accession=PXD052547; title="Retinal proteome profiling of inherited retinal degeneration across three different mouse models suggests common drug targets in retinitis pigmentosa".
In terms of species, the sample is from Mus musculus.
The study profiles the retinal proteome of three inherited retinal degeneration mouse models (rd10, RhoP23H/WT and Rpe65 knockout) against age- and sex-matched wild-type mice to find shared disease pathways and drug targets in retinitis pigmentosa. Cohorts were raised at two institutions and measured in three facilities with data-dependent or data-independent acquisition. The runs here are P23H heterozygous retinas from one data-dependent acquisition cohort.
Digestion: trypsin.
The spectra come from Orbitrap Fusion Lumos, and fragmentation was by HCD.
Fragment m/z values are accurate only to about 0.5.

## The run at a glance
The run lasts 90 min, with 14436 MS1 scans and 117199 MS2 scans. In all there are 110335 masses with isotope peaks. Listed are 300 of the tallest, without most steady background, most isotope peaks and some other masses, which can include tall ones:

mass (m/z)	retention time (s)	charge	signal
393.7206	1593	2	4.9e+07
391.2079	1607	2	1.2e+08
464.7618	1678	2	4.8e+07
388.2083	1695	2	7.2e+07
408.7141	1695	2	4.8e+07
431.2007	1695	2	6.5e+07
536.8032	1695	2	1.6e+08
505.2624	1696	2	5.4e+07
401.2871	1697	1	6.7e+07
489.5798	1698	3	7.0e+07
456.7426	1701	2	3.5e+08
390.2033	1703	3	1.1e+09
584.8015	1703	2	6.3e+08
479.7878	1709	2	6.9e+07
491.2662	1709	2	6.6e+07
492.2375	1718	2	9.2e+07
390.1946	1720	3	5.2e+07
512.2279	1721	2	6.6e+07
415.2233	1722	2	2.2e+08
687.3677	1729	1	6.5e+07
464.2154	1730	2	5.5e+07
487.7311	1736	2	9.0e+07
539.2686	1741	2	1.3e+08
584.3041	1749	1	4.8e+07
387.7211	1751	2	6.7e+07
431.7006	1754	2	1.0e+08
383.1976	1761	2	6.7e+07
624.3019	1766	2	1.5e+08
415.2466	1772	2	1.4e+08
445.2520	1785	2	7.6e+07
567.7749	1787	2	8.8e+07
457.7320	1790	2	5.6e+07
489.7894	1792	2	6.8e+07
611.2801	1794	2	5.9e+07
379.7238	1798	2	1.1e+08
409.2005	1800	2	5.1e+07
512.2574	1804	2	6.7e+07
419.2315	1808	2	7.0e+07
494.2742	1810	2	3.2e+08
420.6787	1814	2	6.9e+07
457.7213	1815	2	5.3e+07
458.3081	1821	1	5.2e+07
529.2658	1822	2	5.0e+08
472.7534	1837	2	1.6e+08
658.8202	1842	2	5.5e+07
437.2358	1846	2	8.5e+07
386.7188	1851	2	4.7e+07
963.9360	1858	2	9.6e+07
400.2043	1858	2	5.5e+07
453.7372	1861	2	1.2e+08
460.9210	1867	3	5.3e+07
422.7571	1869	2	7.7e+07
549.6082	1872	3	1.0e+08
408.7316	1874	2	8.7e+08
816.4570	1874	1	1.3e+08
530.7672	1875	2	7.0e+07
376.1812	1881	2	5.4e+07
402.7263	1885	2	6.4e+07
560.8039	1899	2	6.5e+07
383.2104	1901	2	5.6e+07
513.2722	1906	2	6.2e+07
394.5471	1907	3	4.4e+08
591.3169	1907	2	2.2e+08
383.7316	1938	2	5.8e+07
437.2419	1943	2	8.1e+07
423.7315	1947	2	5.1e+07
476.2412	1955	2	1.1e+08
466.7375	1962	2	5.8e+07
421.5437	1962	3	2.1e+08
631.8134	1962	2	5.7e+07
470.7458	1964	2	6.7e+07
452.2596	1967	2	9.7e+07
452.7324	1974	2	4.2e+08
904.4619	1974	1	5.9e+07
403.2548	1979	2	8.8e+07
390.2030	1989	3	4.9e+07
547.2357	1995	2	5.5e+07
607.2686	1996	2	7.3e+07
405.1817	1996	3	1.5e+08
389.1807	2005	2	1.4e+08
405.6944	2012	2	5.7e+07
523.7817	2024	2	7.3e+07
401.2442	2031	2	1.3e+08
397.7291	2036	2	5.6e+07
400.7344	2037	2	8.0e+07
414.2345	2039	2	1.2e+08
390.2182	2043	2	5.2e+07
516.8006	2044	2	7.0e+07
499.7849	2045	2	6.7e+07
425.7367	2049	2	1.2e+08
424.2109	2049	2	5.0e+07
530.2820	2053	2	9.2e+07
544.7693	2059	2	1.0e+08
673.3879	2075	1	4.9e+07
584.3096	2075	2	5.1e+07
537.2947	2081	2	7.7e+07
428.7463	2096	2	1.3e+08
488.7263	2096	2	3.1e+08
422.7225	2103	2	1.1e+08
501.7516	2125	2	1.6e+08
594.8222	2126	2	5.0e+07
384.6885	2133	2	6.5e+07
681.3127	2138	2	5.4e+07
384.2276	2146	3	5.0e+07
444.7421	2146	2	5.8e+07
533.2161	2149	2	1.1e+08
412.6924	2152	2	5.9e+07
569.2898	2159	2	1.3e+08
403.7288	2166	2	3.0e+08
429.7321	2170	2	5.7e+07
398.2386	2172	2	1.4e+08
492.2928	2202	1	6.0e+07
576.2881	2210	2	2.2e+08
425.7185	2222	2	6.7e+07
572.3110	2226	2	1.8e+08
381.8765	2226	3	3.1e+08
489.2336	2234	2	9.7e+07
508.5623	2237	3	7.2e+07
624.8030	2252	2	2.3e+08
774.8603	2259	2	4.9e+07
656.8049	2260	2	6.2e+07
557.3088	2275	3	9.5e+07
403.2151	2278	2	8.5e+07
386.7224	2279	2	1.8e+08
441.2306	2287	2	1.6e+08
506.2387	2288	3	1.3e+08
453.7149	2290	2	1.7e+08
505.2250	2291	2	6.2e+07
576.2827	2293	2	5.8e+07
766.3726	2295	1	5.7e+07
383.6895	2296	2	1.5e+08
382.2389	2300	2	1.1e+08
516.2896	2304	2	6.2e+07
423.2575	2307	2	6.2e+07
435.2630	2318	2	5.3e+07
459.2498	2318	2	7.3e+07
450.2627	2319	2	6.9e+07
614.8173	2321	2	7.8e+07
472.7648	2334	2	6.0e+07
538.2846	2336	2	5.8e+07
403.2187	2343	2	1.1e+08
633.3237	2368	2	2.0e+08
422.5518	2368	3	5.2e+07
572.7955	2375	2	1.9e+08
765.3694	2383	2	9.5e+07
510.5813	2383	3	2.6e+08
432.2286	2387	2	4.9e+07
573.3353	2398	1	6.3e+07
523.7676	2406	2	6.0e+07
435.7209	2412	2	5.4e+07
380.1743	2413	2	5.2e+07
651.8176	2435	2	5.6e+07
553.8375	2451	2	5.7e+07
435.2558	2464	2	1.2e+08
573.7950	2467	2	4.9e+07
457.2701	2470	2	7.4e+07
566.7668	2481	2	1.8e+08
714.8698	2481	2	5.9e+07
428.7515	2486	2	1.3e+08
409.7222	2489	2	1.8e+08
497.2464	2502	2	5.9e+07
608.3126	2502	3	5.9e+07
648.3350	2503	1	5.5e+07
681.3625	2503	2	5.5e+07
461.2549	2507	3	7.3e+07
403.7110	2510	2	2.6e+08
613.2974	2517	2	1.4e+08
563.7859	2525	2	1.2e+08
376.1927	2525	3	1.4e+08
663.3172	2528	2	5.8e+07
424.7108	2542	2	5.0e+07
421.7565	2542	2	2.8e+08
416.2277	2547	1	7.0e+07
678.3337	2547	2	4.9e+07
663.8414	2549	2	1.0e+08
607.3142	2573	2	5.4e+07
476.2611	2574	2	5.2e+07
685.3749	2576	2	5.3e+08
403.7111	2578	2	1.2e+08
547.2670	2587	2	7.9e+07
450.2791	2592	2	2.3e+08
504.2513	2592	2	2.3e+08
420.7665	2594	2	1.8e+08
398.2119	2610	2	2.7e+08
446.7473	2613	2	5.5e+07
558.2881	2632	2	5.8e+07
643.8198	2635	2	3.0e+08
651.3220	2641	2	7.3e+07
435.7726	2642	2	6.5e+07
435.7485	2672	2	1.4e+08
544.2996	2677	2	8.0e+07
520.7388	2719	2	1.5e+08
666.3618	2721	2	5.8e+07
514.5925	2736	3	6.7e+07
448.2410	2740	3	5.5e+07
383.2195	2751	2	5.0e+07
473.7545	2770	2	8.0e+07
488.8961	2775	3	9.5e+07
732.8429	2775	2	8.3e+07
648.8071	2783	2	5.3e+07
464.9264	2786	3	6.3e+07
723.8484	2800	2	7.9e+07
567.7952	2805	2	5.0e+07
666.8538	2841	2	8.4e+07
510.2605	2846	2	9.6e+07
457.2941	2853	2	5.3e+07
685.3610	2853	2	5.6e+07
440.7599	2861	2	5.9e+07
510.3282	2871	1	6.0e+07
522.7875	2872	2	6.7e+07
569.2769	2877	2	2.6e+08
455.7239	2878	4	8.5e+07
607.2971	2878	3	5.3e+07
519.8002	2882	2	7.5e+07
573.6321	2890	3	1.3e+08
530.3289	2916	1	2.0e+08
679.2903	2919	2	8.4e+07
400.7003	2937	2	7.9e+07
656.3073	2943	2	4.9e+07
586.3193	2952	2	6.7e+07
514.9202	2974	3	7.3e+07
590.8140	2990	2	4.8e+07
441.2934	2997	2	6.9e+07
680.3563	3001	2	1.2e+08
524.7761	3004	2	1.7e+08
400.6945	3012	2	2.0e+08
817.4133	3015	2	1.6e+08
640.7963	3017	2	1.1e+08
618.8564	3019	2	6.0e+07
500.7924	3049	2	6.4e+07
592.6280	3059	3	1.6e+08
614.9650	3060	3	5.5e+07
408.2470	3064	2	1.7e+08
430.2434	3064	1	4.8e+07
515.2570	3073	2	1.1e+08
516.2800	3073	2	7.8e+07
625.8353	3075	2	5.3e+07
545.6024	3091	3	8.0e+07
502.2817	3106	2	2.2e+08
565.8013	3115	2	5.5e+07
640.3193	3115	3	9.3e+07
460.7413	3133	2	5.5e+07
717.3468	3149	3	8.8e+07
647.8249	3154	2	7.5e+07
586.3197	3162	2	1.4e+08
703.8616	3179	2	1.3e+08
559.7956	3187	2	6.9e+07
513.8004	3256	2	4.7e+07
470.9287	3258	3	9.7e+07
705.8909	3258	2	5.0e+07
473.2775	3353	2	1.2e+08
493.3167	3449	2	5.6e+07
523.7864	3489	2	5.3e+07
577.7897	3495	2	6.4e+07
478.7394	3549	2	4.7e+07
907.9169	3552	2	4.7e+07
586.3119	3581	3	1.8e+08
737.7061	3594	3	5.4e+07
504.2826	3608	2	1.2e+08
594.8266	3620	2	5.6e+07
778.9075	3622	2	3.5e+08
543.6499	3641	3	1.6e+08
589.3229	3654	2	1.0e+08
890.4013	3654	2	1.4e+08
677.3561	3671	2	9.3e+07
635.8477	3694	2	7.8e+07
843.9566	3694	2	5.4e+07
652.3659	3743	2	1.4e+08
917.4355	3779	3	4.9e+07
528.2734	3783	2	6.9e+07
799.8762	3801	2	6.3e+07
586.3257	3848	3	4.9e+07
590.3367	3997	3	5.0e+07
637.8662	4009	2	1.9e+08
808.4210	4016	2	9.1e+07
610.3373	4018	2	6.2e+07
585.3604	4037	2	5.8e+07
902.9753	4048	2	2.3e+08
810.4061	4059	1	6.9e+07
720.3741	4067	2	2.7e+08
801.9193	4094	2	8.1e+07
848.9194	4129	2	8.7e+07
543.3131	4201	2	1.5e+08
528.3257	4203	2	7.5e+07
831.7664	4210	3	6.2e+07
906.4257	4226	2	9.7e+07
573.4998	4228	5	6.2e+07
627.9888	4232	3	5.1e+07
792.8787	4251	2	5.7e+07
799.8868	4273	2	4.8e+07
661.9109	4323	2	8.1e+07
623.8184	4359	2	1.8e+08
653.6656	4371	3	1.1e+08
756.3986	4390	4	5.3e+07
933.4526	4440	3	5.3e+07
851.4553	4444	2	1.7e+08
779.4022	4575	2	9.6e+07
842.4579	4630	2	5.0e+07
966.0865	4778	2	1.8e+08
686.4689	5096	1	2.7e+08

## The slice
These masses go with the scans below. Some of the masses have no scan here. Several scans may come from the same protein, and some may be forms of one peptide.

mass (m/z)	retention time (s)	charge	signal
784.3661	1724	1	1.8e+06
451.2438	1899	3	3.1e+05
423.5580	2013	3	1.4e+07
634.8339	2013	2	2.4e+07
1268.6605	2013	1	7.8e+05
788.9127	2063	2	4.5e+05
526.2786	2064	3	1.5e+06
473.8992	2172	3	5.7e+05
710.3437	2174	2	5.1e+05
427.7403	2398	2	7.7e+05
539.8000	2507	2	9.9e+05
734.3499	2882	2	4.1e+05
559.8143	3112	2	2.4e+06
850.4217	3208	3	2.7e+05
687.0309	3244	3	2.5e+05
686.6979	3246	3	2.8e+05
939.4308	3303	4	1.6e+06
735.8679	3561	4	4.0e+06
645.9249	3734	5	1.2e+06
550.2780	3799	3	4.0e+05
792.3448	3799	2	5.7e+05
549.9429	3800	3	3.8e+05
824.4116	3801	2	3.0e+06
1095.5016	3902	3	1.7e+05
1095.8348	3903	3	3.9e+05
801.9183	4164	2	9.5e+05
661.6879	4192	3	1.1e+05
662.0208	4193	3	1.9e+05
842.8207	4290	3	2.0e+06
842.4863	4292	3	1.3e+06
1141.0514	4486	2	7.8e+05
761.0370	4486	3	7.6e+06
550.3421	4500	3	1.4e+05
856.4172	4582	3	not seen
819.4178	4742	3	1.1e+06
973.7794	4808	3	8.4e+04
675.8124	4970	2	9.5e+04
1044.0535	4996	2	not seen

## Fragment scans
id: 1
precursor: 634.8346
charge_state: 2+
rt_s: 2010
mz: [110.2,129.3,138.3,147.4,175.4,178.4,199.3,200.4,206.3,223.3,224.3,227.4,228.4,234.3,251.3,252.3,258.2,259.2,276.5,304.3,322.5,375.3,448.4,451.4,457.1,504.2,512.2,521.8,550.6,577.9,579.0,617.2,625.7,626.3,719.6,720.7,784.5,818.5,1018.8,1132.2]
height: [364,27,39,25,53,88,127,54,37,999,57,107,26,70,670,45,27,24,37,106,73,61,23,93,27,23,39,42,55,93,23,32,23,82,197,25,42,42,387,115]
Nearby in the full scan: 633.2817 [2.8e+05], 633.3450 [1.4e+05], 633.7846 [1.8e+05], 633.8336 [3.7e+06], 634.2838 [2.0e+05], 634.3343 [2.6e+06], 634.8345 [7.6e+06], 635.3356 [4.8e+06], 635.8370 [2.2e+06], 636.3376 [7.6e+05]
Proposed peptide: HIAEVSQEVTR [confident, 99%]
Peaks accounted for:
m/z 175.4: y1
m/z 223.3: a2
m/z 251.3: b2
m/z 276.5: y2
m/z 304.3: b3-H2O
m/z 322.5: b3
m/z 375.3: y3
m/z 451.4: b4
m/z 550.6: b5
m/z 626.3: parent-H2O^2+
m/z 719.6: y6
m/z 720.7: y6 13C
m/z 818.5: y7
m/z 1018.8: y9

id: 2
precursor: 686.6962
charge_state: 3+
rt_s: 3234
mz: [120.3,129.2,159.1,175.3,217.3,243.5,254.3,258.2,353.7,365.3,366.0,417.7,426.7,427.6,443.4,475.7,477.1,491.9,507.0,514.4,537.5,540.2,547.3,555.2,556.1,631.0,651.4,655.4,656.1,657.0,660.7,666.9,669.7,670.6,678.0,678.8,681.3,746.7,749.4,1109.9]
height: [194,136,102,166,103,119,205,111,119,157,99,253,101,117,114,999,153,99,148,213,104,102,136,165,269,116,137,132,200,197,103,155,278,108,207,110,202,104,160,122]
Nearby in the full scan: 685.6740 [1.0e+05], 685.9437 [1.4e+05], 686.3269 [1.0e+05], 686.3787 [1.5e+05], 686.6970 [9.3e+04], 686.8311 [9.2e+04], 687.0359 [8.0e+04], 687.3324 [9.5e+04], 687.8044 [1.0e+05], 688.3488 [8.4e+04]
Proposed peptide: RPPPEQQFEPPLQPLER [probable, 90%]
Peaks accounted for:
m/z 120.3: imm(F)
m/z 129.2: a1
m/z 175.3: y1
m/z 254.3: b2
m/z 417.7: b7^2+ or y3
m/z 475.7: y8^2+
m/z 514.4: y4
m/z 540.2: y9^2+

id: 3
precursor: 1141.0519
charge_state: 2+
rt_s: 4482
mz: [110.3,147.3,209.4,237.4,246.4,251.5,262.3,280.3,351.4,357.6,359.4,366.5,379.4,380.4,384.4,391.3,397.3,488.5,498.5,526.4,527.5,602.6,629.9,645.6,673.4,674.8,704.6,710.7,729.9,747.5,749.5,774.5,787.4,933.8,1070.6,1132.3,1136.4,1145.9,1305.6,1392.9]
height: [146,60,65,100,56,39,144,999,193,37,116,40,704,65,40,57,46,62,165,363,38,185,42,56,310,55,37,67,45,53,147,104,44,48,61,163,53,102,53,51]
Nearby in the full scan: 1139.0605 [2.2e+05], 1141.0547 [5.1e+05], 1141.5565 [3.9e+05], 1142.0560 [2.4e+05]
Proposed peptide: AAHVFFTDSC[+57.0215]PDALFNELVK [confident, 99%]
Peaks accounted for:
m/z 110.3: imm(H)
m/z 147.3: y1
m/z 246.4: y2
m/z 262.3: b3-H2O
m/z 280.3: b3
m/z 351.4: a4
m/z 359.4: y3
m/z 379.4: b4
m/z 380.4: b4 13C
m/z 488.5: y4
m/z 498.5: a5
m/z 526.4: b5
m/z 527.5: b5 13C
m/z 602.6: y5
m/z 645.6: a6
m/z 673.4: b6
m/z 710.7: b13^2+
m/z 749.5: y6
m/z 774.5: b7
m/z 933.8: y8
m/z 1132.3: parent-H2O^2+
m/z 1136.4: b10
m/z 1145.9: y10
m/z 1305.6: y11
m/z 1392.9: y12

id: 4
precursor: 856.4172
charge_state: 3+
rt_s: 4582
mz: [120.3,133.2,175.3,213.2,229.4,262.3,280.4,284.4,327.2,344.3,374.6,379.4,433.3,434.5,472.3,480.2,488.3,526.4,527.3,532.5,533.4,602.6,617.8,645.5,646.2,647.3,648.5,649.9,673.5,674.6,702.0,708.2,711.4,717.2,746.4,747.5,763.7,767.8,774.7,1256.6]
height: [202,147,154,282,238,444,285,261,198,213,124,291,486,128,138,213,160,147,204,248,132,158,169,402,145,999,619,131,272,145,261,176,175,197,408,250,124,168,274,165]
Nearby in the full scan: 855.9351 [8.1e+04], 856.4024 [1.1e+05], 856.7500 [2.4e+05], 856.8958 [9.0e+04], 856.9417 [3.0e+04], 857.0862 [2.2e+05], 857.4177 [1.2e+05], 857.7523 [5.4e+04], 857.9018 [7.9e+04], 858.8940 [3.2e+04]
Compared with scan 3, the neutral mass is about 286.14 Da heavier. Shared peaks include scan 3's b3, b4, b5 and b6. Moved by the same mass: that scan's y1 to 433.3 (y3 here), y2 to 532.5 (y4 here), y3 to 645.5 (y5 here).
Proposed peptide: AAHVFFTDSC[+57.0215]PDALFNELVK[+43.0058]SR [probable, 90%]
Peaks accounted for:
m/z 120.3: imm(F)
m/z 175.3: y1
m/z 262.3: y2
m/z 280.4: b3
m/z 379.4: b4
m/z 433.3: y3
m/z 434.5: y3 13C
m/z 526.4: b5
m/z 532.5: y4
m/z 645.5: y5
m/z 673.5: b6
m/z 674.6: b6 13C
m/z 763.7: y19^3+ or b20-H2O^3+
m/z 774.7: y6 or b7

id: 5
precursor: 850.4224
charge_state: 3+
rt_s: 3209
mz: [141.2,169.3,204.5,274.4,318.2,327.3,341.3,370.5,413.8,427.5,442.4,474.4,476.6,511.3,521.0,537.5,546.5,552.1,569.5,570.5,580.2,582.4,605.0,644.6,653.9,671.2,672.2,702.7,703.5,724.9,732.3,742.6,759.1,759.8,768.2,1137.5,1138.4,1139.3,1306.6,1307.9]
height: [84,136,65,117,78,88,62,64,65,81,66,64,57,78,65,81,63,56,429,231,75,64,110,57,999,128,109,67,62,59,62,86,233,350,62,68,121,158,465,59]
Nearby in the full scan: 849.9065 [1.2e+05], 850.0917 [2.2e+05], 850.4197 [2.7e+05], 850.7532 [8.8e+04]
Proposed peptide: GDTPASAAGDTLSVPAPAVQ[+0.9840]HEDTIK [likely, 75%]; or something else [unlikely, 25%]
Peaks accounted for:
m/z 569.5: y16^3+ or y10^2+
m/z 605.0: y5 or y11^2+
m/z 653.9: y12^2+
m/z 671.2: b8
m/z 759.8: y23^3+
m/z 1138.4: y10
m/z 1306.6: y12

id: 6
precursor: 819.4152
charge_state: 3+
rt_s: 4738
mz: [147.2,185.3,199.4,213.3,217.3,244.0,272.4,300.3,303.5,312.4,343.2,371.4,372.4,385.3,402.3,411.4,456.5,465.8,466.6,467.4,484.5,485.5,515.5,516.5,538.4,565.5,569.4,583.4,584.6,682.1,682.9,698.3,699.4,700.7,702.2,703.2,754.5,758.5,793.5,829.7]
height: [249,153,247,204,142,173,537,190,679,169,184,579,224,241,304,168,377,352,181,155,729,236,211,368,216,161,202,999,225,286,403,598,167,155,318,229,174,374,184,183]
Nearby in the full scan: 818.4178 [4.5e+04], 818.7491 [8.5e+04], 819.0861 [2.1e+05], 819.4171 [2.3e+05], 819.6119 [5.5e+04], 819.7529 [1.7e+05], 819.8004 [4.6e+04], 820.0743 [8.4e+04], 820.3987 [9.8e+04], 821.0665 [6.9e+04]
Proposed peptide: GDVVLVVPSDSEADQDAGWLVGVK as its M+1 isotope [probable, 85%]; or something else [unlikely, 15%]
Peaks accounted for:
m/z 147.2: y1
m/z 272.4: b3
m/z 303.5: y3
m/z 371.4: b4
m/z 385.3: y4-NH3
m/z 402.3: y4
m/z 484.5: b5
m/z 485.5: b5 13C
m/z 515.5: y5
m/z 565.5: b6-H2O
m/z 583.4: b6
m/z 584.6: b6 13C
m/z 758.5: y7
m/z 829.7: y8

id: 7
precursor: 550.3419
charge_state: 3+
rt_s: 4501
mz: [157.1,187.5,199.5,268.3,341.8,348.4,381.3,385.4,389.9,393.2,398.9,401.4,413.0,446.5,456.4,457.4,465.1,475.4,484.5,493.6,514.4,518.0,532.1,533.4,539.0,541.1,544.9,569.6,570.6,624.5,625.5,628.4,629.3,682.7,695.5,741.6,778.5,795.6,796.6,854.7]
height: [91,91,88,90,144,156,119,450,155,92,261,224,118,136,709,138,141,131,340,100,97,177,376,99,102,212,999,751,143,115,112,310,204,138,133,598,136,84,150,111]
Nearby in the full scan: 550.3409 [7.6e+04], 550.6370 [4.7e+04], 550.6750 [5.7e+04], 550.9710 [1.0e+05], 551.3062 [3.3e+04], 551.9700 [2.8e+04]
Proposed peptide: LLRPDSLATLLAPLR [probable, 90%]
Peaks accounted for:
m/z 199.5: a2
m/z 385.4: y3
m/z 456.4: y4
m/z 457.4: y4 13C
m/z 484.5: y9^2+ or b9^2+
m/z 532.1: b10-H2O^2+
m/z 541.1: b10^2+
m/z 569.6: y5
m/z 570.6: y5 13C
m/z 682.7: y6
m/z 795.6: b7
m/z 854.7: y8

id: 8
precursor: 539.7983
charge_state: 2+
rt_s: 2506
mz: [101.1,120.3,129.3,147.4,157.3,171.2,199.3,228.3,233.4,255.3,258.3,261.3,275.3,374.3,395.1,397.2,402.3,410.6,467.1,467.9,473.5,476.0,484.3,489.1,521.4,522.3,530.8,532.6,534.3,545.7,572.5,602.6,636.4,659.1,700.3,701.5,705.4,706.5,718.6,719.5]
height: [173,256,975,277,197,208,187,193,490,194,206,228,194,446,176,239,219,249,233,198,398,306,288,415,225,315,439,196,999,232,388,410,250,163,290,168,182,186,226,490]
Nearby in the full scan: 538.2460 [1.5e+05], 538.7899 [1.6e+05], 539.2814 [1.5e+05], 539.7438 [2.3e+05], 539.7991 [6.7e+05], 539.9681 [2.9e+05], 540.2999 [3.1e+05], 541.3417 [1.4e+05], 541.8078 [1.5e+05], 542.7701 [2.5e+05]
Proposed peptide: GASGSFVVVQK [confident, 99%]
Peaks accounted for:
m/z 101.1: a2
m/z 120.3: imm(F)
m/z 129.3: b2
m/z 147.4: y1
m/z 255.3: b4-H2O
m/z 258.3: y2-NH3
m/z 275.3: y2
m/z 374.3: y3
m/z 473.5: y4
m/z 476.0: y9^2+
m/z 530.8: parent-H2O^2+
m/z 572.5: y5
m/z 705.4: b8
m/z 719.5: y6

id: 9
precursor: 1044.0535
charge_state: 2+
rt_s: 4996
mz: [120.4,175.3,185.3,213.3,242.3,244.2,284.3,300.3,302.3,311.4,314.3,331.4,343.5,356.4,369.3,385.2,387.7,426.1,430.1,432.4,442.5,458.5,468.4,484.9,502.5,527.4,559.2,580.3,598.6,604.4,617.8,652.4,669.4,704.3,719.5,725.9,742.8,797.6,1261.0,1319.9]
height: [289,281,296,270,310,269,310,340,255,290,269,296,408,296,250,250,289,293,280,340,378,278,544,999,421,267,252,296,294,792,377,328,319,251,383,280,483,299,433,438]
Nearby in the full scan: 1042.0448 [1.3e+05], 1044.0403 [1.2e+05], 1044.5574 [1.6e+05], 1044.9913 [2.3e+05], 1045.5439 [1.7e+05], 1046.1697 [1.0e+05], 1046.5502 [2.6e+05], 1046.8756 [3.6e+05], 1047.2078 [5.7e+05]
Proposed peptide: AIEK[+43.0058]LAVEALSSLDGDLSGR [probable, 90%]
Peaks accounted for:
m/z 175.3: y1
m/z 185.3: b2
m/z 302.3: y3-NH3
m/z 314.3: b3
m/z 432.4: y4
m/z 468.4: b4-NH3
m/z 580.3: b5-H2O
m/z 598.6: b5
m/z 604.4: y6
m/z 652.4: b6-NH3
m/z 669.4: b6
m/z 719.5: y7
m/z 742.8: b14^2+
m/z 1319.9: y13

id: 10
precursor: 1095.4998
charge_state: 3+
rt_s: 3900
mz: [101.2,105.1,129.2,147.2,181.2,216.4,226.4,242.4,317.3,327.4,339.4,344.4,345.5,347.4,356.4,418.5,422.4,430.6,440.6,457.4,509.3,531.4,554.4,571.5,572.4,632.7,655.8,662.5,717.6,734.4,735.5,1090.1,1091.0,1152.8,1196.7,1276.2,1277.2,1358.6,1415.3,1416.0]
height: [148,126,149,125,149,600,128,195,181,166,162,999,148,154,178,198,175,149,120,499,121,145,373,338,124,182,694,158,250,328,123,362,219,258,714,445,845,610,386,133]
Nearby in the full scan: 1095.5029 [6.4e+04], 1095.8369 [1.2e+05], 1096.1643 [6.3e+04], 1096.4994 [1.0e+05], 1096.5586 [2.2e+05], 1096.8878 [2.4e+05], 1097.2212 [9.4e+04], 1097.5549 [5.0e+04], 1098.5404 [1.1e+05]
Proposed peptide: SQQLNYC[+57.0215]STC[+57.0215]AEIMATDGLHENETLASLK [probable, 90%]
Peaks accounted for:
m/z 129.2: y1-H2O
m/z 147.2: y1
m/z 216.4: b2
m/z 242.4: y2-H2O
m/z 327.4: b3-NH3
m/z 344.4: b3
m/z 347.4: y3
m/z 418.5: y4
m/z 457.4: b4
m/z 554.4: b5-NH3
m/z 571.5: b5
m/z 572.4: b5 13C
m/z 632.7: y6
m/z 717.6: b6-NH3
m/z 1152.8: y21^2+
m/z 1276.2: y23^2+

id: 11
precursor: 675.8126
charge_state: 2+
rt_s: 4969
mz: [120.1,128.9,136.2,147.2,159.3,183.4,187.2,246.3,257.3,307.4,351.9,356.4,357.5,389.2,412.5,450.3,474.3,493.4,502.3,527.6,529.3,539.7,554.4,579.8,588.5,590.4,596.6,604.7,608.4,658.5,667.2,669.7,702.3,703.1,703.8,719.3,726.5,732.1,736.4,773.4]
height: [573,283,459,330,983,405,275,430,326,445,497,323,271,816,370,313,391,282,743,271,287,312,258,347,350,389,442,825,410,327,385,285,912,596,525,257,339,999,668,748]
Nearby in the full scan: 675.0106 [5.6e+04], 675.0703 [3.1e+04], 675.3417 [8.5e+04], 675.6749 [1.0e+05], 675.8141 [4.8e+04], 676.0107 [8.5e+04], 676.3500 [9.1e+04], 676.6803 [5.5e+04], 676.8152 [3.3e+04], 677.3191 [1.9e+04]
Proposed peptide: [+42.0106]-TMNLLQDWC[+57.0215]K [confident, 99%]
Peaks accounted for:
m/z 147.2: y1
m/z 389.2: b3
m/z 493.4: y3
m/z 502.3: b4
m/z 608.4: y4
m/z 667.2: parent-H2O^2+
m/z 719.3: y5-NH3
m/z 736.4: y5

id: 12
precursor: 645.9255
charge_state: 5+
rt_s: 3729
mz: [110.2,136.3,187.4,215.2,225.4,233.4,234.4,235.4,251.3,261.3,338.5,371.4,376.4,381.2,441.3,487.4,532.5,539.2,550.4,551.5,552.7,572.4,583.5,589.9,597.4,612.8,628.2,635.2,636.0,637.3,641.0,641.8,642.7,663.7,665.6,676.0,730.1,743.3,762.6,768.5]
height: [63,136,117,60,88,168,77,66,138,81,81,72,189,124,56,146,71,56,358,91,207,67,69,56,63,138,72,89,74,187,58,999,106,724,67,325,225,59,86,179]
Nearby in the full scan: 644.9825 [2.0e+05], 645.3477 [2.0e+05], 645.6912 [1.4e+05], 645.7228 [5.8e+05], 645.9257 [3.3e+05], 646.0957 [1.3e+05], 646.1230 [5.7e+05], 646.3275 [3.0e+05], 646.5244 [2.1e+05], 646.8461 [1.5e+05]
Proposed peptide: HSLPDLPYDYGALEPHINAQIMQLHHSK as its M+1 isotope [probable, 85%]; or something else [unlikely, 15%]
Peaks accounted for:
m/z 136.3: imm(Y)
m/z 225.4: b2
m/z 338.5: b3
m/z 371.4: y3
m/z 381.2: b7^2+
m/z 532.5: b5-H2O
m/z 550.4: b5
m/z 551.5: b5 13C
m/z 663.7: b6
m/z 665.6: b12^2+
m/z 730.1: y19^3+
m/z 768.5: y20^3+

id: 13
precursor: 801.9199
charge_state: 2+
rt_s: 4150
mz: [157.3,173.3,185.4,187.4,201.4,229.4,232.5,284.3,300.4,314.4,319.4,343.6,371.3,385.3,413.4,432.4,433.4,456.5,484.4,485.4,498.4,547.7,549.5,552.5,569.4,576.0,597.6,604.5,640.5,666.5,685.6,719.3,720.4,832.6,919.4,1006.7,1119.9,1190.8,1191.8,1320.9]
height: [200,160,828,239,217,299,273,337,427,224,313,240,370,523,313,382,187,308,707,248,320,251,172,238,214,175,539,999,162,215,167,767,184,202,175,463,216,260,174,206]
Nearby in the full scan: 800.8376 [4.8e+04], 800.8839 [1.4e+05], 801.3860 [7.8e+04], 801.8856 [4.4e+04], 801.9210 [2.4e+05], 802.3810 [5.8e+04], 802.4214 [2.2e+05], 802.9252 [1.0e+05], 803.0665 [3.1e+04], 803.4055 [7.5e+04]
Against scan 9, this peptide measures about 484.27 Da lighter. Shared peaks include scan 9's y4, y6 and y7. Shifted by that mass: that scan's b6 to 185.4 (b2 here).
Proposed peptide: LAVEALSSLDGDLSGR [confident, 99%]
Peaks accounted for:
m/z 157.3: a2 or y1-H2O
m/z 185.4: b2
m/z 232.5: y2
m/z 284.3: b3
m/z 319.4: y3
m/z 413.4: b4
m/z 432.4: y4
m/z 456.5: a5
m/z 484.4: b5
m/z 485.4: b5 13C
m/z 547.7: y5
m/z 569.4: a6
m/z 597.6: b6
m/z 604.5: y6
m/z 666.5: b7-H2O
m/z 719.3: y7
m/z 720.4: y7 13C
m/z 832.6: y8
m/z 919.4: y9
m/z 1006.7: y10
m/z 1119.9: y11
m/z 1190.8: y12
m/z 1191.8: y12 13C

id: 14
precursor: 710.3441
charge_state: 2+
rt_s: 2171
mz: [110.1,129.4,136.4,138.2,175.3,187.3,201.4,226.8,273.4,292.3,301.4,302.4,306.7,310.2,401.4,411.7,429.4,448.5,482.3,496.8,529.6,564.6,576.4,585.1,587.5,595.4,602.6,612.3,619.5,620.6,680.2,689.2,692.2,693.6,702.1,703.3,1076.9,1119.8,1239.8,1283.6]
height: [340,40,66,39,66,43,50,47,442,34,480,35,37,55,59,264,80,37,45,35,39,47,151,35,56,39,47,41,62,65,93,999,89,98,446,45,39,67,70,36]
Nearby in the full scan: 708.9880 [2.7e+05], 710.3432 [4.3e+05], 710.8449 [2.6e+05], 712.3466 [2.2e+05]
Proposed peptide: HYQGTVDK[+43.0058]LC[+57.0215]R [probable, 90%]
Peaks accounted for:
m/z 136.4: imm(Y)
m/z 175.3: y1
m/z 273.4: a2
m/z 301.4: b2
m/z 401.4: a3
m/z 429.4: b3
m/z 448.5: y3
m/z 587.5: b5
m/z 602.6: y4-NH3
m/z 619.5: y4
m/z 1119.8: y9

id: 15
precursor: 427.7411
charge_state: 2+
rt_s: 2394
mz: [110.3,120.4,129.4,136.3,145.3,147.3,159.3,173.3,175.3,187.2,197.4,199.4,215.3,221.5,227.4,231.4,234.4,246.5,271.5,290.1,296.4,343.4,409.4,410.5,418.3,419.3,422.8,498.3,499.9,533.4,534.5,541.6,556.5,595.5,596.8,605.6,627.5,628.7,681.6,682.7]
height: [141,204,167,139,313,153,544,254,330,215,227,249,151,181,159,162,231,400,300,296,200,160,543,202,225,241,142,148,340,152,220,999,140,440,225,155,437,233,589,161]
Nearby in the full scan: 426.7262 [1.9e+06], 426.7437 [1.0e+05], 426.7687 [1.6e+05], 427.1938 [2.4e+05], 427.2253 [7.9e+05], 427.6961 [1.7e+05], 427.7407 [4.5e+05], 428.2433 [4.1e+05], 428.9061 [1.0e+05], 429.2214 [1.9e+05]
Proposed peptide: LTVPGPDR [probable, 95%]
Peaks accounted for:
m/z 175.3: y1
m/z 187.2: a2
m/z 215.3: b2
m/z 271.5: y5^2+
m/z 290.1: y2
m/z 296.4: b3-H2O
m/z 541.6: y5

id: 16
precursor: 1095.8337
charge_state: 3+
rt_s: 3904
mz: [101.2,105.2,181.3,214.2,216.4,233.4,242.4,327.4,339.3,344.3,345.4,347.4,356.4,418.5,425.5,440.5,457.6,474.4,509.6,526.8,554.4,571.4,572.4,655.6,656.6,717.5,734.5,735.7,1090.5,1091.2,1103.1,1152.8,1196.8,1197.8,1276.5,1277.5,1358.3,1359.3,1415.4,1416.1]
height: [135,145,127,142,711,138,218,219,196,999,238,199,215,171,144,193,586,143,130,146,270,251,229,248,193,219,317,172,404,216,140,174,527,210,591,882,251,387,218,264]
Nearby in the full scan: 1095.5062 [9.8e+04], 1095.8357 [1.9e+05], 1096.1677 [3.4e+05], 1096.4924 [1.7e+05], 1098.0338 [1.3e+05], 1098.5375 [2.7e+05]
Relative to scan 10, this peptide measures about 1.00 Da heavier. Shared peaks include scan 10's b2, b3, b4, b5, y3, y4 and y23^2+.
Proposed peptide: SQQLNYC[+57.0215]STC[+57.0215]AEIMATDGLHEN[+0.9840]ETLASLK [possible, 50%]; or SQQLNYC[+57.0215]STC[+57.0215]AEIMATDGLHENETLASLK as its M+1 isotope [unlikely, 15%]; or something else [unlikely, 35%]
Either deamidation, or the instrument picked a heavier isotope.
Peaks accounted for (best match):
m/z 216.4: b2
m/z 242.4: y2-H2O
m/z 327.4: b3-NH3
m/z 344.3: b3
m/z 347.4: y3
m/z 418.5: y4
m/z 440.5: b4-NH3
m/z 457.6: b4
m/z 554.4: b5-NH3
m/z 571.4: b5
m/z 717.5: b6-NH3
m/z 734.5: b6
m/z 735.7: b6 13C
m/z 1196.8: y22^2+
m/z 1276.5: y23^2+
m/z 1358.3: y24^2+
m/z 1415.4: y25^2+

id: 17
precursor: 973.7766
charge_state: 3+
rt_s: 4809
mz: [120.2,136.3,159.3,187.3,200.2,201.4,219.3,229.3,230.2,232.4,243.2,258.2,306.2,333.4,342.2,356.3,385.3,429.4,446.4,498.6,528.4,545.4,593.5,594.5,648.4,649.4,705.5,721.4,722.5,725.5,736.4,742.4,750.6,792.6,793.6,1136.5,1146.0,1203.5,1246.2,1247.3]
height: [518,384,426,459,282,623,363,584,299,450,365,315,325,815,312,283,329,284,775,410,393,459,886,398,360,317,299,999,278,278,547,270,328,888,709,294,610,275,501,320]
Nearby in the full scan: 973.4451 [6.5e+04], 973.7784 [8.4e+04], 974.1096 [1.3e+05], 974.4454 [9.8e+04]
Proposed peptide: GEAYNLFEHNC[+57.0215]NTFSNEVAQFLTGR as its M+1 isotope [possible, 40%]; or GEAYNLFEHNC[+57.0215]N[+0.9840]TFSNEVAQFLTGR [unlikely, 15%]; or GEAYNLFEHN[+0.9840]C[+57.0215]NTFSNEVAQFLTGR [unlikely, 10%]; or GEAYNLFEHNC[+57.0215]NTFSN[+0.9840]EVAQFLTGR [unlikely, 10%]; or something else [unlikely, 25%]
Peaks accounted for (best match):
m/z 120.2: imm(F)
m/z 136.3: imm(Y)
m/z 159.3: a2
m/z 187.3: b2
m/z 232.4: y2
m/z 258.2: b3
m/z 333.4: y3
m/z 429.4: y4-NH3
m/z 446.4: y4
m/z 593.5: y5
m/z 594.5: y5 13C
m/z 648.4: b6
m/z 721.4: y6
m/z 722.5: y6 13C
m/z 725.5: b12^2+
m/z 792.6: y7
m/z 1136.5: y19^2+

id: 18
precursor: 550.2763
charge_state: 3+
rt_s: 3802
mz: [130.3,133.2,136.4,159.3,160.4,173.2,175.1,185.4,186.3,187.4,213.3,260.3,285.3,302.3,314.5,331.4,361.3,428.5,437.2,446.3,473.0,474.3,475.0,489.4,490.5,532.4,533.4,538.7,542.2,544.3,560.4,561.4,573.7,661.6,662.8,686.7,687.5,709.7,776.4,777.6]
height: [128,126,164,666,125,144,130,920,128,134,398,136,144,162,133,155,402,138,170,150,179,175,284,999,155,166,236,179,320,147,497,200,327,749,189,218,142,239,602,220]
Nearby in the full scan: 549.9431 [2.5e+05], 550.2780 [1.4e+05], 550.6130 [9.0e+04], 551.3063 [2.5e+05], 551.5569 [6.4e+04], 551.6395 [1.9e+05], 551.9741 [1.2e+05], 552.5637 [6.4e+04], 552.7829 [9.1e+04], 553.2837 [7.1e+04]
Proposed peptide: LVTMQIWDTAGQER as its M+1 isotope [probable, 85%]; or something else [unlikely, 15%]
Peaks accounted for:
m/z 159.3: imm(W)
m/z 175.1: y1
m/z 185.4: a2
m/z 213.3: b2
m/z 314.5: b3
m/z 331.4: y6^2+
m/z 437.2: b7^2+
m/z 489.4: y4
m/z 490.5: y4 13C
m/z 538.7: y9^2+
m/z 544.3: parent-H2O^3+
m/z 560.4: y5
m/z 561.4: y5 13C
m/z 661.6: y6
m/z 662.8: y6 13C
m/z 686.7: b6
m/z 776.4: y7
m/z 777.6: y7 13C

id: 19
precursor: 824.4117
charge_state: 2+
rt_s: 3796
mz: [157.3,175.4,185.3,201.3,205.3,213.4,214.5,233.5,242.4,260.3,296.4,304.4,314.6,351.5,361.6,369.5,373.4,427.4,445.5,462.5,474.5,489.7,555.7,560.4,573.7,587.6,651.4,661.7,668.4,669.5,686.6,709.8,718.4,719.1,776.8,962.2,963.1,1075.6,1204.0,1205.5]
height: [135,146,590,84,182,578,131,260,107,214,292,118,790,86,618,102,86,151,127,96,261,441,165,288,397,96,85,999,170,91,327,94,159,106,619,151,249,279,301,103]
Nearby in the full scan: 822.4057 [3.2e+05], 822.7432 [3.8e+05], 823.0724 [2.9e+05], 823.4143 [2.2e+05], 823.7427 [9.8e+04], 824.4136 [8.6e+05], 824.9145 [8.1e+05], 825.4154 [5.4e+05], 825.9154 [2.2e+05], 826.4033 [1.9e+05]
Proposed peptide: LVTMQIWDTAGQER [confident, 99%]
Peaks accounted for:
m/z 157.3: y1-H2O
m/z 175.4: y1
m/z 185.3: a2
m/z 213.4: b2
m/z 296.4: b3-H2O
m/z 304.4: y2
m/z 314.6: b3
m/z 427.4: b4-H2O
m/z 445.5: b4
m/z 489.7: y4
m/z 555.7: b5-H2O
m/z 560.4: y5
m/z 573.7: b5
m/z 661.7: y6
m/z 686.6: b6
m/z 709.8: y12-H2O^2+
m/z 776.8: y7
m/z 1075.6: y9
m/z 1204.0: y10

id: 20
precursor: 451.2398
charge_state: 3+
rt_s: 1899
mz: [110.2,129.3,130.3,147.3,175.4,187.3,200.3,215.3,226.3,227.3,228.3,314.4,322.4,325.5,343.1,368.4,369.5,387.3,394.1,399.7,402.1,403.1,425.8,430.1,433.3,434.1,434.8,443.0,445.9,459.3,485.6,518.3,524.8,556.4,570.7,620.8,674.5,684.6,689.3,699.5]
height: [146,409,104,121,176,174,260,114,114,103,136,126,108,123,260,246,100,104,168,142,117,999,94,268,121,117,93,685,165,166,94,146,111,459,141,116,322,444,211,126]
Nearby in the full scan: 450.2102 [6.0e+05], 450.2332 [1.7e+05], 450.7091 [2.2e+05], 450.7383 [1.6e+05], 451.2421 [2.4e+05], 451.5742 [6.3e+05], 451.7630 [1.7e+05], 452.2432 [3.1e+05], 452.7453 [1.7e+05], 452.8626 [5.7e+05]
Proposed peptide: TPAKSQGKTASM[+15.9949]K as its M+1 isotope [unlikely, 35%]; or something else [likely, 65%]
Peaks accounted for:
m/z 129.3: y1-H2O
m/z 147.3: y1
m/z 399.7: b8^2+
m/z 434.1: y8^2+ or y4-H2O

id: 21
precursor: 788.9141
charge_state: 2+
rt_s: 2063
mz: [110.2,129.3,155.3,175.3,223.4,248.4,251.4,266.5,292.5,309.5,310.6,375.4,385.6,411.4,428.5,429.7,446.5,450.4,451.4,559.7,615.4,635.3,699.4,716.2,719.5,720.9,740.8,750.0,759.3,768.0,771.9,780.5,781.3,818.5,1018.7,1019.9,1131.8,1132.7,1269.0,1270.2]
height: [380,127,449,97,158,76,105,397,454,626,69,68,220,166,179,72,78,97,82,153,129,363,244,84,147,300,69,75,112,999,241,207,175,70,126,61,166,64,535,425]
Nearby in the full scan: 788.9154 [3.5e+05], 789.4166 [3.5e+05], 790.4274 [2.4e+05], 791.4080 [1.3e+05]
Relative to scan 1, the neutral mass is about 308.16 Da heavier. Recurring here: that scan's y1, y3, y6, y7 and y9. Moved by the same mass: scan 1's b2 to 559.7 (b4 here).
Proposed peptide: HK[+43.0058]HIAEVSQEVTR [probable, 90%]
Peaks accounted for:
m/z 175.3: y1
m/z 292.5: b2-NH3
m/z 309.5: b2
m/z 375.4: y3
m/z 428.5: b3-H2O
m/z 446.5: b3
m/z 559.7: b4
m/z 615.4: y5-NH3
m/z 635.3: y11^2+
m/z 719.5: y6
m/z 818.5: y7
m/z 1018.7: y9
m/z 1131.8: y10
m/z 1132.7: y10 13C
m/z 1269.0: y11

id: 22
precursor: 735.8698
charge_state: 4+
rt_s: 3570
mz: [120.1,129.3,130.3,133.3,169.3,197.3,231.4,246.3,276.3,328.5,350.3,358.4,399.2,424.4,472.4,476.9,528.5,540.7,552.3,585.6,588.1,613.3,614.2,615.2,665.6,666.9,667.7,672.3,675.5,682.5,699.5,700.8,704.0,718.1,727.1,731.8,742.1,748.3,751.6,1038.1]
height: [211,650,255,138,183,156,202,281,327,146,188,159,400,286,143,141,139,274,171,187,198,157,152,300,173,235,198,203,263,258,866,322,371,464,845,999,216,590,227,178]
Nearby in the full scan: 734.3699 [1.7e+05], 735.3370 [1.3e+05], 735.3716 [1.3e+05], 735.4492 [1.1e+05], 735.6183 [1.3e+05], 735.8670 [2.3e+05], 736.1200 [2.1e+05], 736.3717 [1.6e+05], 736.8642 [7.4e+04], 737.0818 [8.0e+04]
Proposed peptide: KFPVLNPATEEVIC[+57.0215]HVEEGDKADVDK as its M+1 isotope [possible, 60%]; or something else [possible, 40%]
Peaks accounted for:
m/z 120.1: imm(F)
m/z 129.3: y1-H2O
m/z 276.3: b2
m/z 350.3: b6^2+
m/z 399.2: b7^2+
m/z 424.4: y8^2+
m/z 472.4: b4
m/z 585.6: b5
m/z 615.2: y16^3+
m/z 675.5: y6
m/z 682.5: b6-NH3
m/z 699.5: b6
m/z 751.6: y13^2+
m/z 1038.1: b18-H2O^2+

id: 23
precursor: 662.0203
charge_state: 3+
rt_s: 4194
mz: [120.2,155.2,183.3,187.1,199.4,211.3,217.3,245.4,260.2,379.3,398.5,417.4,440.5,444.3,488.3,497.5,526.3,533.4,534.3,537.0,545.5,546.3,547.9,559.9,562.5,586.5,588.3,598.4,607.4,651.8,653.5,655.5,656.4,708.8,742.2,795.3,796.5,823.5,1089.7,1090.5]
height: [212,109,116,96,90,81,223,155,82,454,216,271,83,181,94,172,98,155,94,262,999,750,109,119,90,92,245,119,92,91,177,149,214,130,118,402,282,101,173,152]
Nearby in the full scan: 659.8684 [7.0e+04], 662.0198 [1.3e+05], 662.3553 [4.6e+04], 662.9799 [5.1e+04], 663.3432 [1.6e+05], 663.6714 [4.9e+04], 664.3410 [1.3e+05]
Proposed peptide: HGLAPGFDVPGLNTYGVLR as its M+1 isotope [likely, 70%]; or HGLAPGFDVPGLN[+0.9840]TYGVLR [unlikely, 20%]
Either deamidation, or the instrument picked a heavier isotope.
Peaks accounted for (best match):
m/z 120.2: imm(F)
m/z 379.3: b4
m/z 398.5: b8^2+
m/z 444.3: y4
m/z 533.4: b6
m/z 545.5: y10^2+
m/z 607.4: y5
m/z 795.3: b8
m/z 1089.7: y10
m/z 1090.5: y10 13C

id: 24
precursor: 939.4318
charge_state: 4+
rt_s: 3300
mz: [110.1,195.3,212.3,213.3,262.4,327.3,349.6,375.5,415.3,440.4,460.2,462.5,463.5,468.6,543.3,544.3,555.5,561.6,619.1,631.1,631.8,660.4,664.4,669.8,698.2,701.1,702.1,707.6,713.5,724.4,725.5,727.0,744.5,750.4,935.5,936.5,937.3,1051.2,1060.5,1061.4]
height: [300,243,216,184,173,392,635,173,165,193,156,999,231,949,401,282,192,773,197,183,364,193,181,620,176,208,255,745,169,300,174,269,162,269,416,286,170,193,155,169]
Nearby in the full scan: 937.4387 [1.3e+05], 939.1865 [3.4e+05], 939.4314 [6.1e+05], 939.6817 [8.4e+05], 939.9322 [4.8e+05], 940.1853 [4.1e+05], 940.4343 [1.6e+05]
Proposed peptide: HGGYQPSDEHKTDLNPDNLQGGDDLDPNYVLSSR as its M+1 isotope [possible, 60%]; or HGGYQ[+0.9840]PSDEHKTDLNPDNLQGGDDLDPNYVLSSR [unlikely, 10%]; or HGGYQPSDEHKTDLN[+0.9840]PDNLQGGDDLDPNYVLSSR [unlikely, 10%]; or HGGYQPSDEHKTDLNPDN[+0.9840]LQGGDDLDPNYVLSSR [unlikely, 5%]; or something else [unlikely, 15%]
Peaks accounted for (best match):
m/z 110.1: imm(H)
m/z 195.3: b2
m/z 262.4: y2
m/z 349.6: y3
m/z 415.3: b4
m/z 462.5: y4
m/z 463.5: y4 13C
m/z 468.6: y8^2+
m/z 543.3: b5
m/z 561.6: y5
m/z 619.1: b11^2+
m/z 724.4: y6
m/z 725.5: y6 13C
m/z 727.0: b13^2+
m/z 935.5: y8
m/z 936.5: y8 13C
m/z 1051.2: b19-H2O^2+

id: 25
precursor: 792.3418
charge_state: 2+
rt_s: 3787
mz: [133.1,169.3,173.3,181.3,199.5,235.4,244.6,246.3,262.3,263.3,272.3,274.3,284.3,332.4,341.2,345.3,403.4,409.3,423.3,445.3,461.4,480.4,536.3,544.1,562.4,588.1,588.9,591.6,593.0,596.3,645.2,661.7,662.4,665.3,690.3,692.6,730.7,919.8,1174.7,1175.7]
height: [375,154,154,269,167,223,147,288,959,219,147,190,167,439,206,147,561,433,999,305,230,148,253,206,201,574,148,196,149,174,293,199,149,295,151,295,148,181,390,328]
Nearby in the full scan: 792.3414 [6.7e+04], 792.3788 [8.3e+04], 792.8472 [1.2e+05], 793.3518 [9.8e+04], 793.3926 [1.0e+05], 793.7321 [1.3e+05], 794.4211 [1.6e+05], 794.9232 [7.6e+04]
Proposed peptide: unassigned

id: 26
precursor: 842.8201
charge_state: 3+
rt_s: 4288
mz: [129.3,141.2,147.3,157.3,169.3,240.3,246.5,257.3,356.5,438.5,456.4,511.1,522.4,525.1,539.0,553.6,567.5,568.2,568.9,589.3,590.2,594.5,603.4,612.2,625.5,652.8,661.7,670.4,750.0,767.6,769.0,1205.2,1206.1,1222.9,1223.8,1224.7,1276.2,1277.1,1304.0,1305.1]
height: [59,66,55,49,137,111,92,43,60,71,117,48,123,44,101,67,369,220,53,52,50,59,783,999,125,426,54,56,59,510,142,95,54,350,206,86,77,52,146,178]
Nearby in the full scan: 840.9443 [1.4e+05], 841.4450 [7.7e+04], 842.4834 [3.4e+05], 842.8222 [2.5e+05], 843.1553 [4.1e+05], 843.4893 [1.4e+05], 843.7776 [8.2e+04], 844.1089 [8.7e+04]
Proposed peptide: GVAGALRPLLQGAVPAASEPPVLDVK as its M+1 isotope [likely, 75%]; or GVAGALRPLLQ[+0.9840]GAVPAASEPPVLDVK [unlikely, 10%]; or something else [unlikely, 15%]
Either deamidation, or the instrument picked a heavier isotope.
Peaks accounted for (best match):
m/z 147.3: y1
m/z 157.3: b2
m/z 246.5: y2
m/z 257.3: a4
m/z 356.5: b5
m/z 456.4: y4-H2O
m/z 539.0: b11^2+
m/z 567.5: b12^2+
m/z 612.2: y12^2+
m/z 625.5: b7
m/z 652.8: b14^2+
m/z 661.7: y13^2+
m/z 767.6: y7
m/z 1205.2: b13
m/z 1206.1: b13 13C
m/z 1222.9: y12
m/z 1223.8: y12 13C
m/z 1304.0: b14

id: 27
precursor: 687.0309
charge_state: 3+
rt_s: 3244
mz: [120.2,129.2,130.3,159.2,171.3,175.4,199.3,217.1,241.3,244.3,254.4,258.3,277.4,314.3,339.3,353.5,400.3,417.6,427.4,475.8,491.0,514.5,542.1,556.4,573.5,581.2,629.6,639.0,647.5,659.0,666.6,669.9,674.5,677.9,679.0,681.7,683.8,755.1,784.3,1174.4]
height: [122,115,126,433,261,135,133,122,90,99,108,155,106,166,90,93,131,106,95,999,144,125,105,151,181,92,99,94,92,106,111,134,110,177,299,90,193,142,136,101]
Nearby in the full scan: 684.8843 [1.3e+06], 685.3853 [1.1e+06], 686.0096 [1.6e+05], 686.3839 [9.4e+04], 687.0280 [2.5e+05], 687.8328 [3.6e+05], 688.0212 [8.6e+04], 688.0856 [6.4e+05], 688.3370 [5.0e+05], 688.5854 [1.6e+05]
Proposed peptide: RPPPEQQFEPPLQPLER as its M+1 isotope [likely, 70%]; or RPPPEQQFEPPLQ[+0.9840]PLER [unlikely, 15%]; or something else [unlikely, 15%]
Either deamidation, or the instrument picked a heavier isotope.
Peaks accounted for (best match):
m/z 120.2: imm(F)
m/z 129.2: a1
m/z 175.4: y1
m/z 254.4: b2
m/z 353.5: b6^2+
m/z 400.3: y3-NH3
m/z 417.6: y3 or b7^2+
m/z 491.0: b8^2+
m/z 514.5: y4

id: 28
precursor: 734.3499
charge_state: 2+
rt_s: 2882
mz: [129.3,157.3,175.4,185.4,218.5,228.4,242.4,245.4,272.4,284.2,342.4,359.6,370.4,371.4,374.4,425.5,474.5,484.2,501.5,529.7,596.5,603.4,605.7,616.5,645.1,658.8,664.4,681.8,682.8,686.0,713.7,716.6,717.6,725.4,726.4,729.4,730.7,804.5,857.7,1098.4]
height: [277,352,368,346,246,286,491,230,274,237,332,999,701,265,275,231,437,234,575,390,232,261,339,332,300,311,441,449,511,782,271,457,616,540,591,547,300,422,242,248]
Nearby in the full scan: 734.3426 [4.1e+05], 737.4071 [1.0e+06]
Proposed peptide: PSGQMYSTAADLAR [confident, 99%]
Peaks accounted for:
m/z 157.3: a2 or y1-H2O
m/z 175.4: y1
m/z 185.4: b2
m/z 228.4: y2-H2O
m/z 242.4: b3
m/z 342.4: a4 or y3-NH3
m/z 359.6: y3 or y7^2+
m/z 370.4: b4
m/z 474.5: y4
m/z 484.2: b5-NH3 or y9^2+
m/z 501.5: b5
m/z 616.5: y6
m/z 664.4: b6
m/z 686.0: y13^2+
m/z 717.6: y7
m/z 725.4: parent-H2O^2+
m/z 804.5: y8

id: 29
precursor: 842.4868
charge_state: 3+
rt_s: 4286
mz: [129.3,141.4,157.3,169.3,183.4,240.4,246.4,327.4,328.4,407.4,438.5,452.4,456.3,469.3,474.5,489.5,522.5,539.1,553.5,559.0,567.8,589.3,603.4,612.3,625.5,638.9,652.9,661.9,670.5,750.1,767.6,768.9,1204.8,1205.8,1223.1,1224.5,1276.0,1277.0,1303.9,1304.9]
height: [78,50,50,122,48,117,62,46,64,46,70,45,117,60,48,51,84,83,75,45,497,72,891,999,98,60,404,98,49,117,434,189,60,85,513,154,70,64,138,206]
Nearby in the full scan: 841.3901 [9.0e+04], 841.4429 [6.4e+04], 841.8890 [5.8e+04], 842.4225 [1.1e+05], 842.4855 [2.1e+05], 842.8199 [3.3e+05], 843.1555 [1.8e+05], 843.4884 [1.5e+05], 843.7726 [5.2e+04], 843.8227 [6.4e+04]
Proposed peptide: GVAGALRPLLQGAVPAASEPPVLDVK [probable, 90%]
Peaks accounted for:
m/z 157.3: b2
m/z 246.4: y2
m/z 456.3: y4-H2O
m/z 469.3: b6
m/z 474.5: y4
m/z 539.1: b11^2+
m/z 567.8: b12^2+
m/z 612.3: y12^2+
m/z 625.5: b7
m/z 670.5: y6
m/z 767.6: y7
m/z 1205.8: y12-NH3
m/z 1223.1: y12
m/z 1303.9: b14
m/z 1304.9: y13-NH3

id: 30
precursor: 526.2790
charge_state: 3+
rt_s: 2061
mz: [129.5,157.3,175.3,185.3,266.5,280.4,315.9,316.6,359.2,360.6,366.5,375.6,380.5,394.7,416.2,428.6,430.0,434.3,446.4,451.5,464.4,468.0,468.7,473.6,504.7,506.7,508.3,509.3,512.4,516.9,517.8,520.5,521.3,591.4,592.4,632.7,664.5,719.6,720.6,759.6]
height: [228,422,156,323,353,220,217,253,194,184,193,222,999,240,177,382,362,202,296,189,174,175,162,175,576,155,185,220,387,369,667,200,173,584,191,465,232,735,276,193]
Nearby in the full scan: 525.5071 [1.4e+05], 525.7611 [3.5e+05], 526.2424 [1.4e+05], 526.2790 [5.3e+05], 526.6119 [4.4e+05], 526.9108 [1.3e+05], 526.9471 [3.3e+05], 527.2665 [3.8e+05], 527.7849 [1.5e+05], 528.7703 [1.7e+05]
Same neutral mass as scan 21, in a different charge state and at about the same time. Shared peaks include that scan's b3, y1, y3 and y6.
Proposed peptide: HK[+43.0058]HIAEVSQEVTR [likely, 80%]; or something else [unlikely, 20%]
Peaks accounted for:
m/z 157.3: y1-H2O
m/z 175.3: y1
m/z 280.4: b4^2+
m/z 315.9: b5^2+
m/z 360.6: y6^2+
m/z 375.6: y3
m/z 380.5: b6^2+
m/z 430.0: b7^2+
m/z 446.4: b3
m/z 468.7: b12^3+
m/z 473.6: b8^2+
m/z 504.7: y4
m/z 632.7: y5
m/z 719.6: y6
m/z 759.6: b6

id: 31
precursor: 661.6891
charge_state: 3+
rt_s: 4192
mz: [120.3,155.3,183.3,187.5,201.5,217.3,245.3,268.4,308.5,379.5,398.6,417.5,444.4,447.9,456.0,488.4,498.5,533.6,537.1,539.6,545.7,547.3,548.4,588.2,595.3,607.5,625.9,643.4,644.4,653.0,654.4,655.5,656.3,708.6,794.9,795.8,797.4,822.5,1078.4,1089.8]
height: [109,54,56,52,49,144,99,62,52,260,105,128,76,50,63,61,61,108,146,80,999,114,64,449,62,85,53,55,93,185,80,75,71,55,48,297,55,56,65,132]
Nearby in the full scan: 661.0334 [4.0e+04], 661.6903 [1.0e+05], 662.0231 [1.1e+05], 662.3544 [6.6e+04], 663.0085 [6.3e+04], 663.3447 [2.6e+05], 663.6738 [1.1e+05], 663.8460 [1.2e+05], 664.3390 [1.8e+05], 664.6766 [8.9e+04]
Proposed peptide: HGLAPGFDVPGLNTYGVLR [confident, 99%]
Peaks accounted for:
m/z 120.3: imm(F)
m/z 308.5: b3
m/z 379.5: b4
m/z 398.6: b8^2+
m/z 444.4: y4
m/z 447.9: b9^2+
m/z 533.6: b6
m/z 545.7: y10^2+
m/z 595.3: y11^2+
m/z 607.5: y5
m/z 708.6: y6
m/z 822.5: y7
m/z 1089.8: y10

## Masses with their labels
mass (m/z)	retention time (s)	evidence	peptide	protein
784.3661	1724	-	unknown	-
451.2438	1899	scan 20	TPAKSQGKTASM[+15.9949]K as its M+1 isotope (only a guess)	Hp1bp3, if the peptide is right
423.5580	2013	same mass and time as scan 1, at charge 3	HIAEVSQEVTR	Stxbp1
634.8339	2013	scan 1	HIAEVSQEVTR	Stxbp1
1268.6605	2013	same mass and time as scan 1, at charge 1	HIAEVSQEVTR	Stxbp1
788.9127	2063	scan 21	HK[+43.0058]HIAEVSQEVTR	Stxbp1
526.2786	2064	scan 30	HK[+43.0058]HIAEVSQEVTR (uncertain)	Stxbp1, if the peptide is right
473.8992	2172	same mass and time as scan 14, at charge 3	HYQGTVDK[+43.0058]LC[+57.0215]R	Stxbp1
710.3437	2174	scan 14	HYQGTVDK[+43.0058]LC[+57.0215]R	Stxbp1
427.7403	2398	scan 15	LTVPGPDR	Sarm1
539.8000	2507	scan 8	GASGSFVVVQK	Hp1bp3
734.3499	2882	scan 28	PSGQMYSTAADLAR	Lactbl1
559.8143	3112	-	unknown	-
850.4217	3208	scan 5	GDTPASAAGDTLSVPAPAVQ[+0.9840]HEDTIK (uncertain)	a variant or close relative of Immt, if the peptide is right
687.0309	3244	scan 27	RPPPEQQFEPPLQPLER as its M+1 isotope (uncertain)	Ado
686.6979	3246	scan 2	RPPPEQQFEPPLQPLER	Ado
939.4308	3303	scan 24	HGGYQPSDEHKTDLNPDNLQGGDDLDPNYVLSSR as its M+1 isotope (uncertain)	Ckb, if the peptide is right
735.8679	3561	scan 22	KFPVLNPATEEVIC[+57.0215]HVEEGDKADVDK as its M+1 isotope (uncertain)	Aldh1a1 (or a close relative), if the peptide is right
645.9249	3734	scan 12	HSLPDLPYDYGALEPHINAQIMQLHHSK as its M+1 isotope	Sod2
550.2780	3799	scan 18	LVTMQIWDTAGQER as its M+1 isotope	Rab7a
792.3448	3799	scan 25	unknown	-
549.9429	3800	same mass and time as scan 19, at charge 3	LVTMQIWDTAGQER	Rab7a
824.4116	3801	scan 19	LVTMQIWDTAGQER	Rab7a
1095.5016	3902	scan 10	SQQLNYC[+57.0215]STC[+57.0215]AEIMATDGLHENETLASLK	Gnb5
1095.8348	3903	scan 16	SQQLNYC[+57.0215]STC[+57.0215]AEIMATDGLHEN[+0.9840]ETLASLK (uncertain)	Gnb5, if the peptide is right
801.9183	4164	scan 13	LAVEALSSLDGDLSGR	Ckb
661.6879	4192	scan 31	HGLAPGFDVPGLNTYGVLR	Lactbl1
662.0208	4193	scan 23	HGLAPGFDVPGLNTYGVLR as its M+1 isotope (uncertain)	Lactbl1
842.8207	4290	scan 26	GVAGALRPLLQGAVPAASEPPVLDVK as its M+1 isotope (uncertain)	Uqcrfs1
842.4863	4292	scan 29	GVAGALRPLLQGAVPAASEPPVLDVK	Uqcrfs1
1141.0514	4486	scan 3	AAHVFFTDSC[+57.0215]PDALFNELVK	Stxbp1
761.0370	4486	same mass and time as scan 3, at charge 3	AAHVFFTDSC[+57.0215]PDALFNELVK	Stxbp1
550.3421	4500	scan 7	LLRPDSLATLLAPLR	Lactbl1
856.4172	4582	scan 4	AAHVFFTDSC[+57.0215]PDALFNELVK[+43.0058]SR	Stxbp1
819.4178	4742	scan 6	GDVVLVVPSDSEADQDAGWLVGVK as its M+1 isotope	Amph
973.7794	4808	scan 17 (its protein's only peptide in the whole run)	GEAYNLFEHNC[+57.0215]NTFSNEVAQFLTGR as its M+1 isotope (only a guess)	Desi1, if the peptide is right (rests on one peptide)
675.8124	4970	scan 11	[+42.0106]-TMNLLQDWC[+57.0215]K	Pnma8b
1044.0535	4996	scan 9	AIEK[+43.0058]LAVEALSSLDGDLSGR	Ckb

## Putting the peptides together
- Scans 1, 3, 4, 14 and 21: 5 peptides of Syntaxin-binding protein 1 (Stxbp1, O08599). These scans cover residues 101-122, 293-305 and 357-367 of its 594 residues. Scan 30 may belong here too.
- Scans 7, 23, 28 and 31: 3 peptides of Lactamase, beta-like 1 (Lactbl1, S4R213). These scans cover residues 328-341, 354-368 and 553-571 of its 581 residues.
- Scans 9 and 13: 2 peptides of Creatine kinase B-type (Ckb, Q04447). These scans cover residues 153-172 of its 381 residues. Scan 24 may belong here too.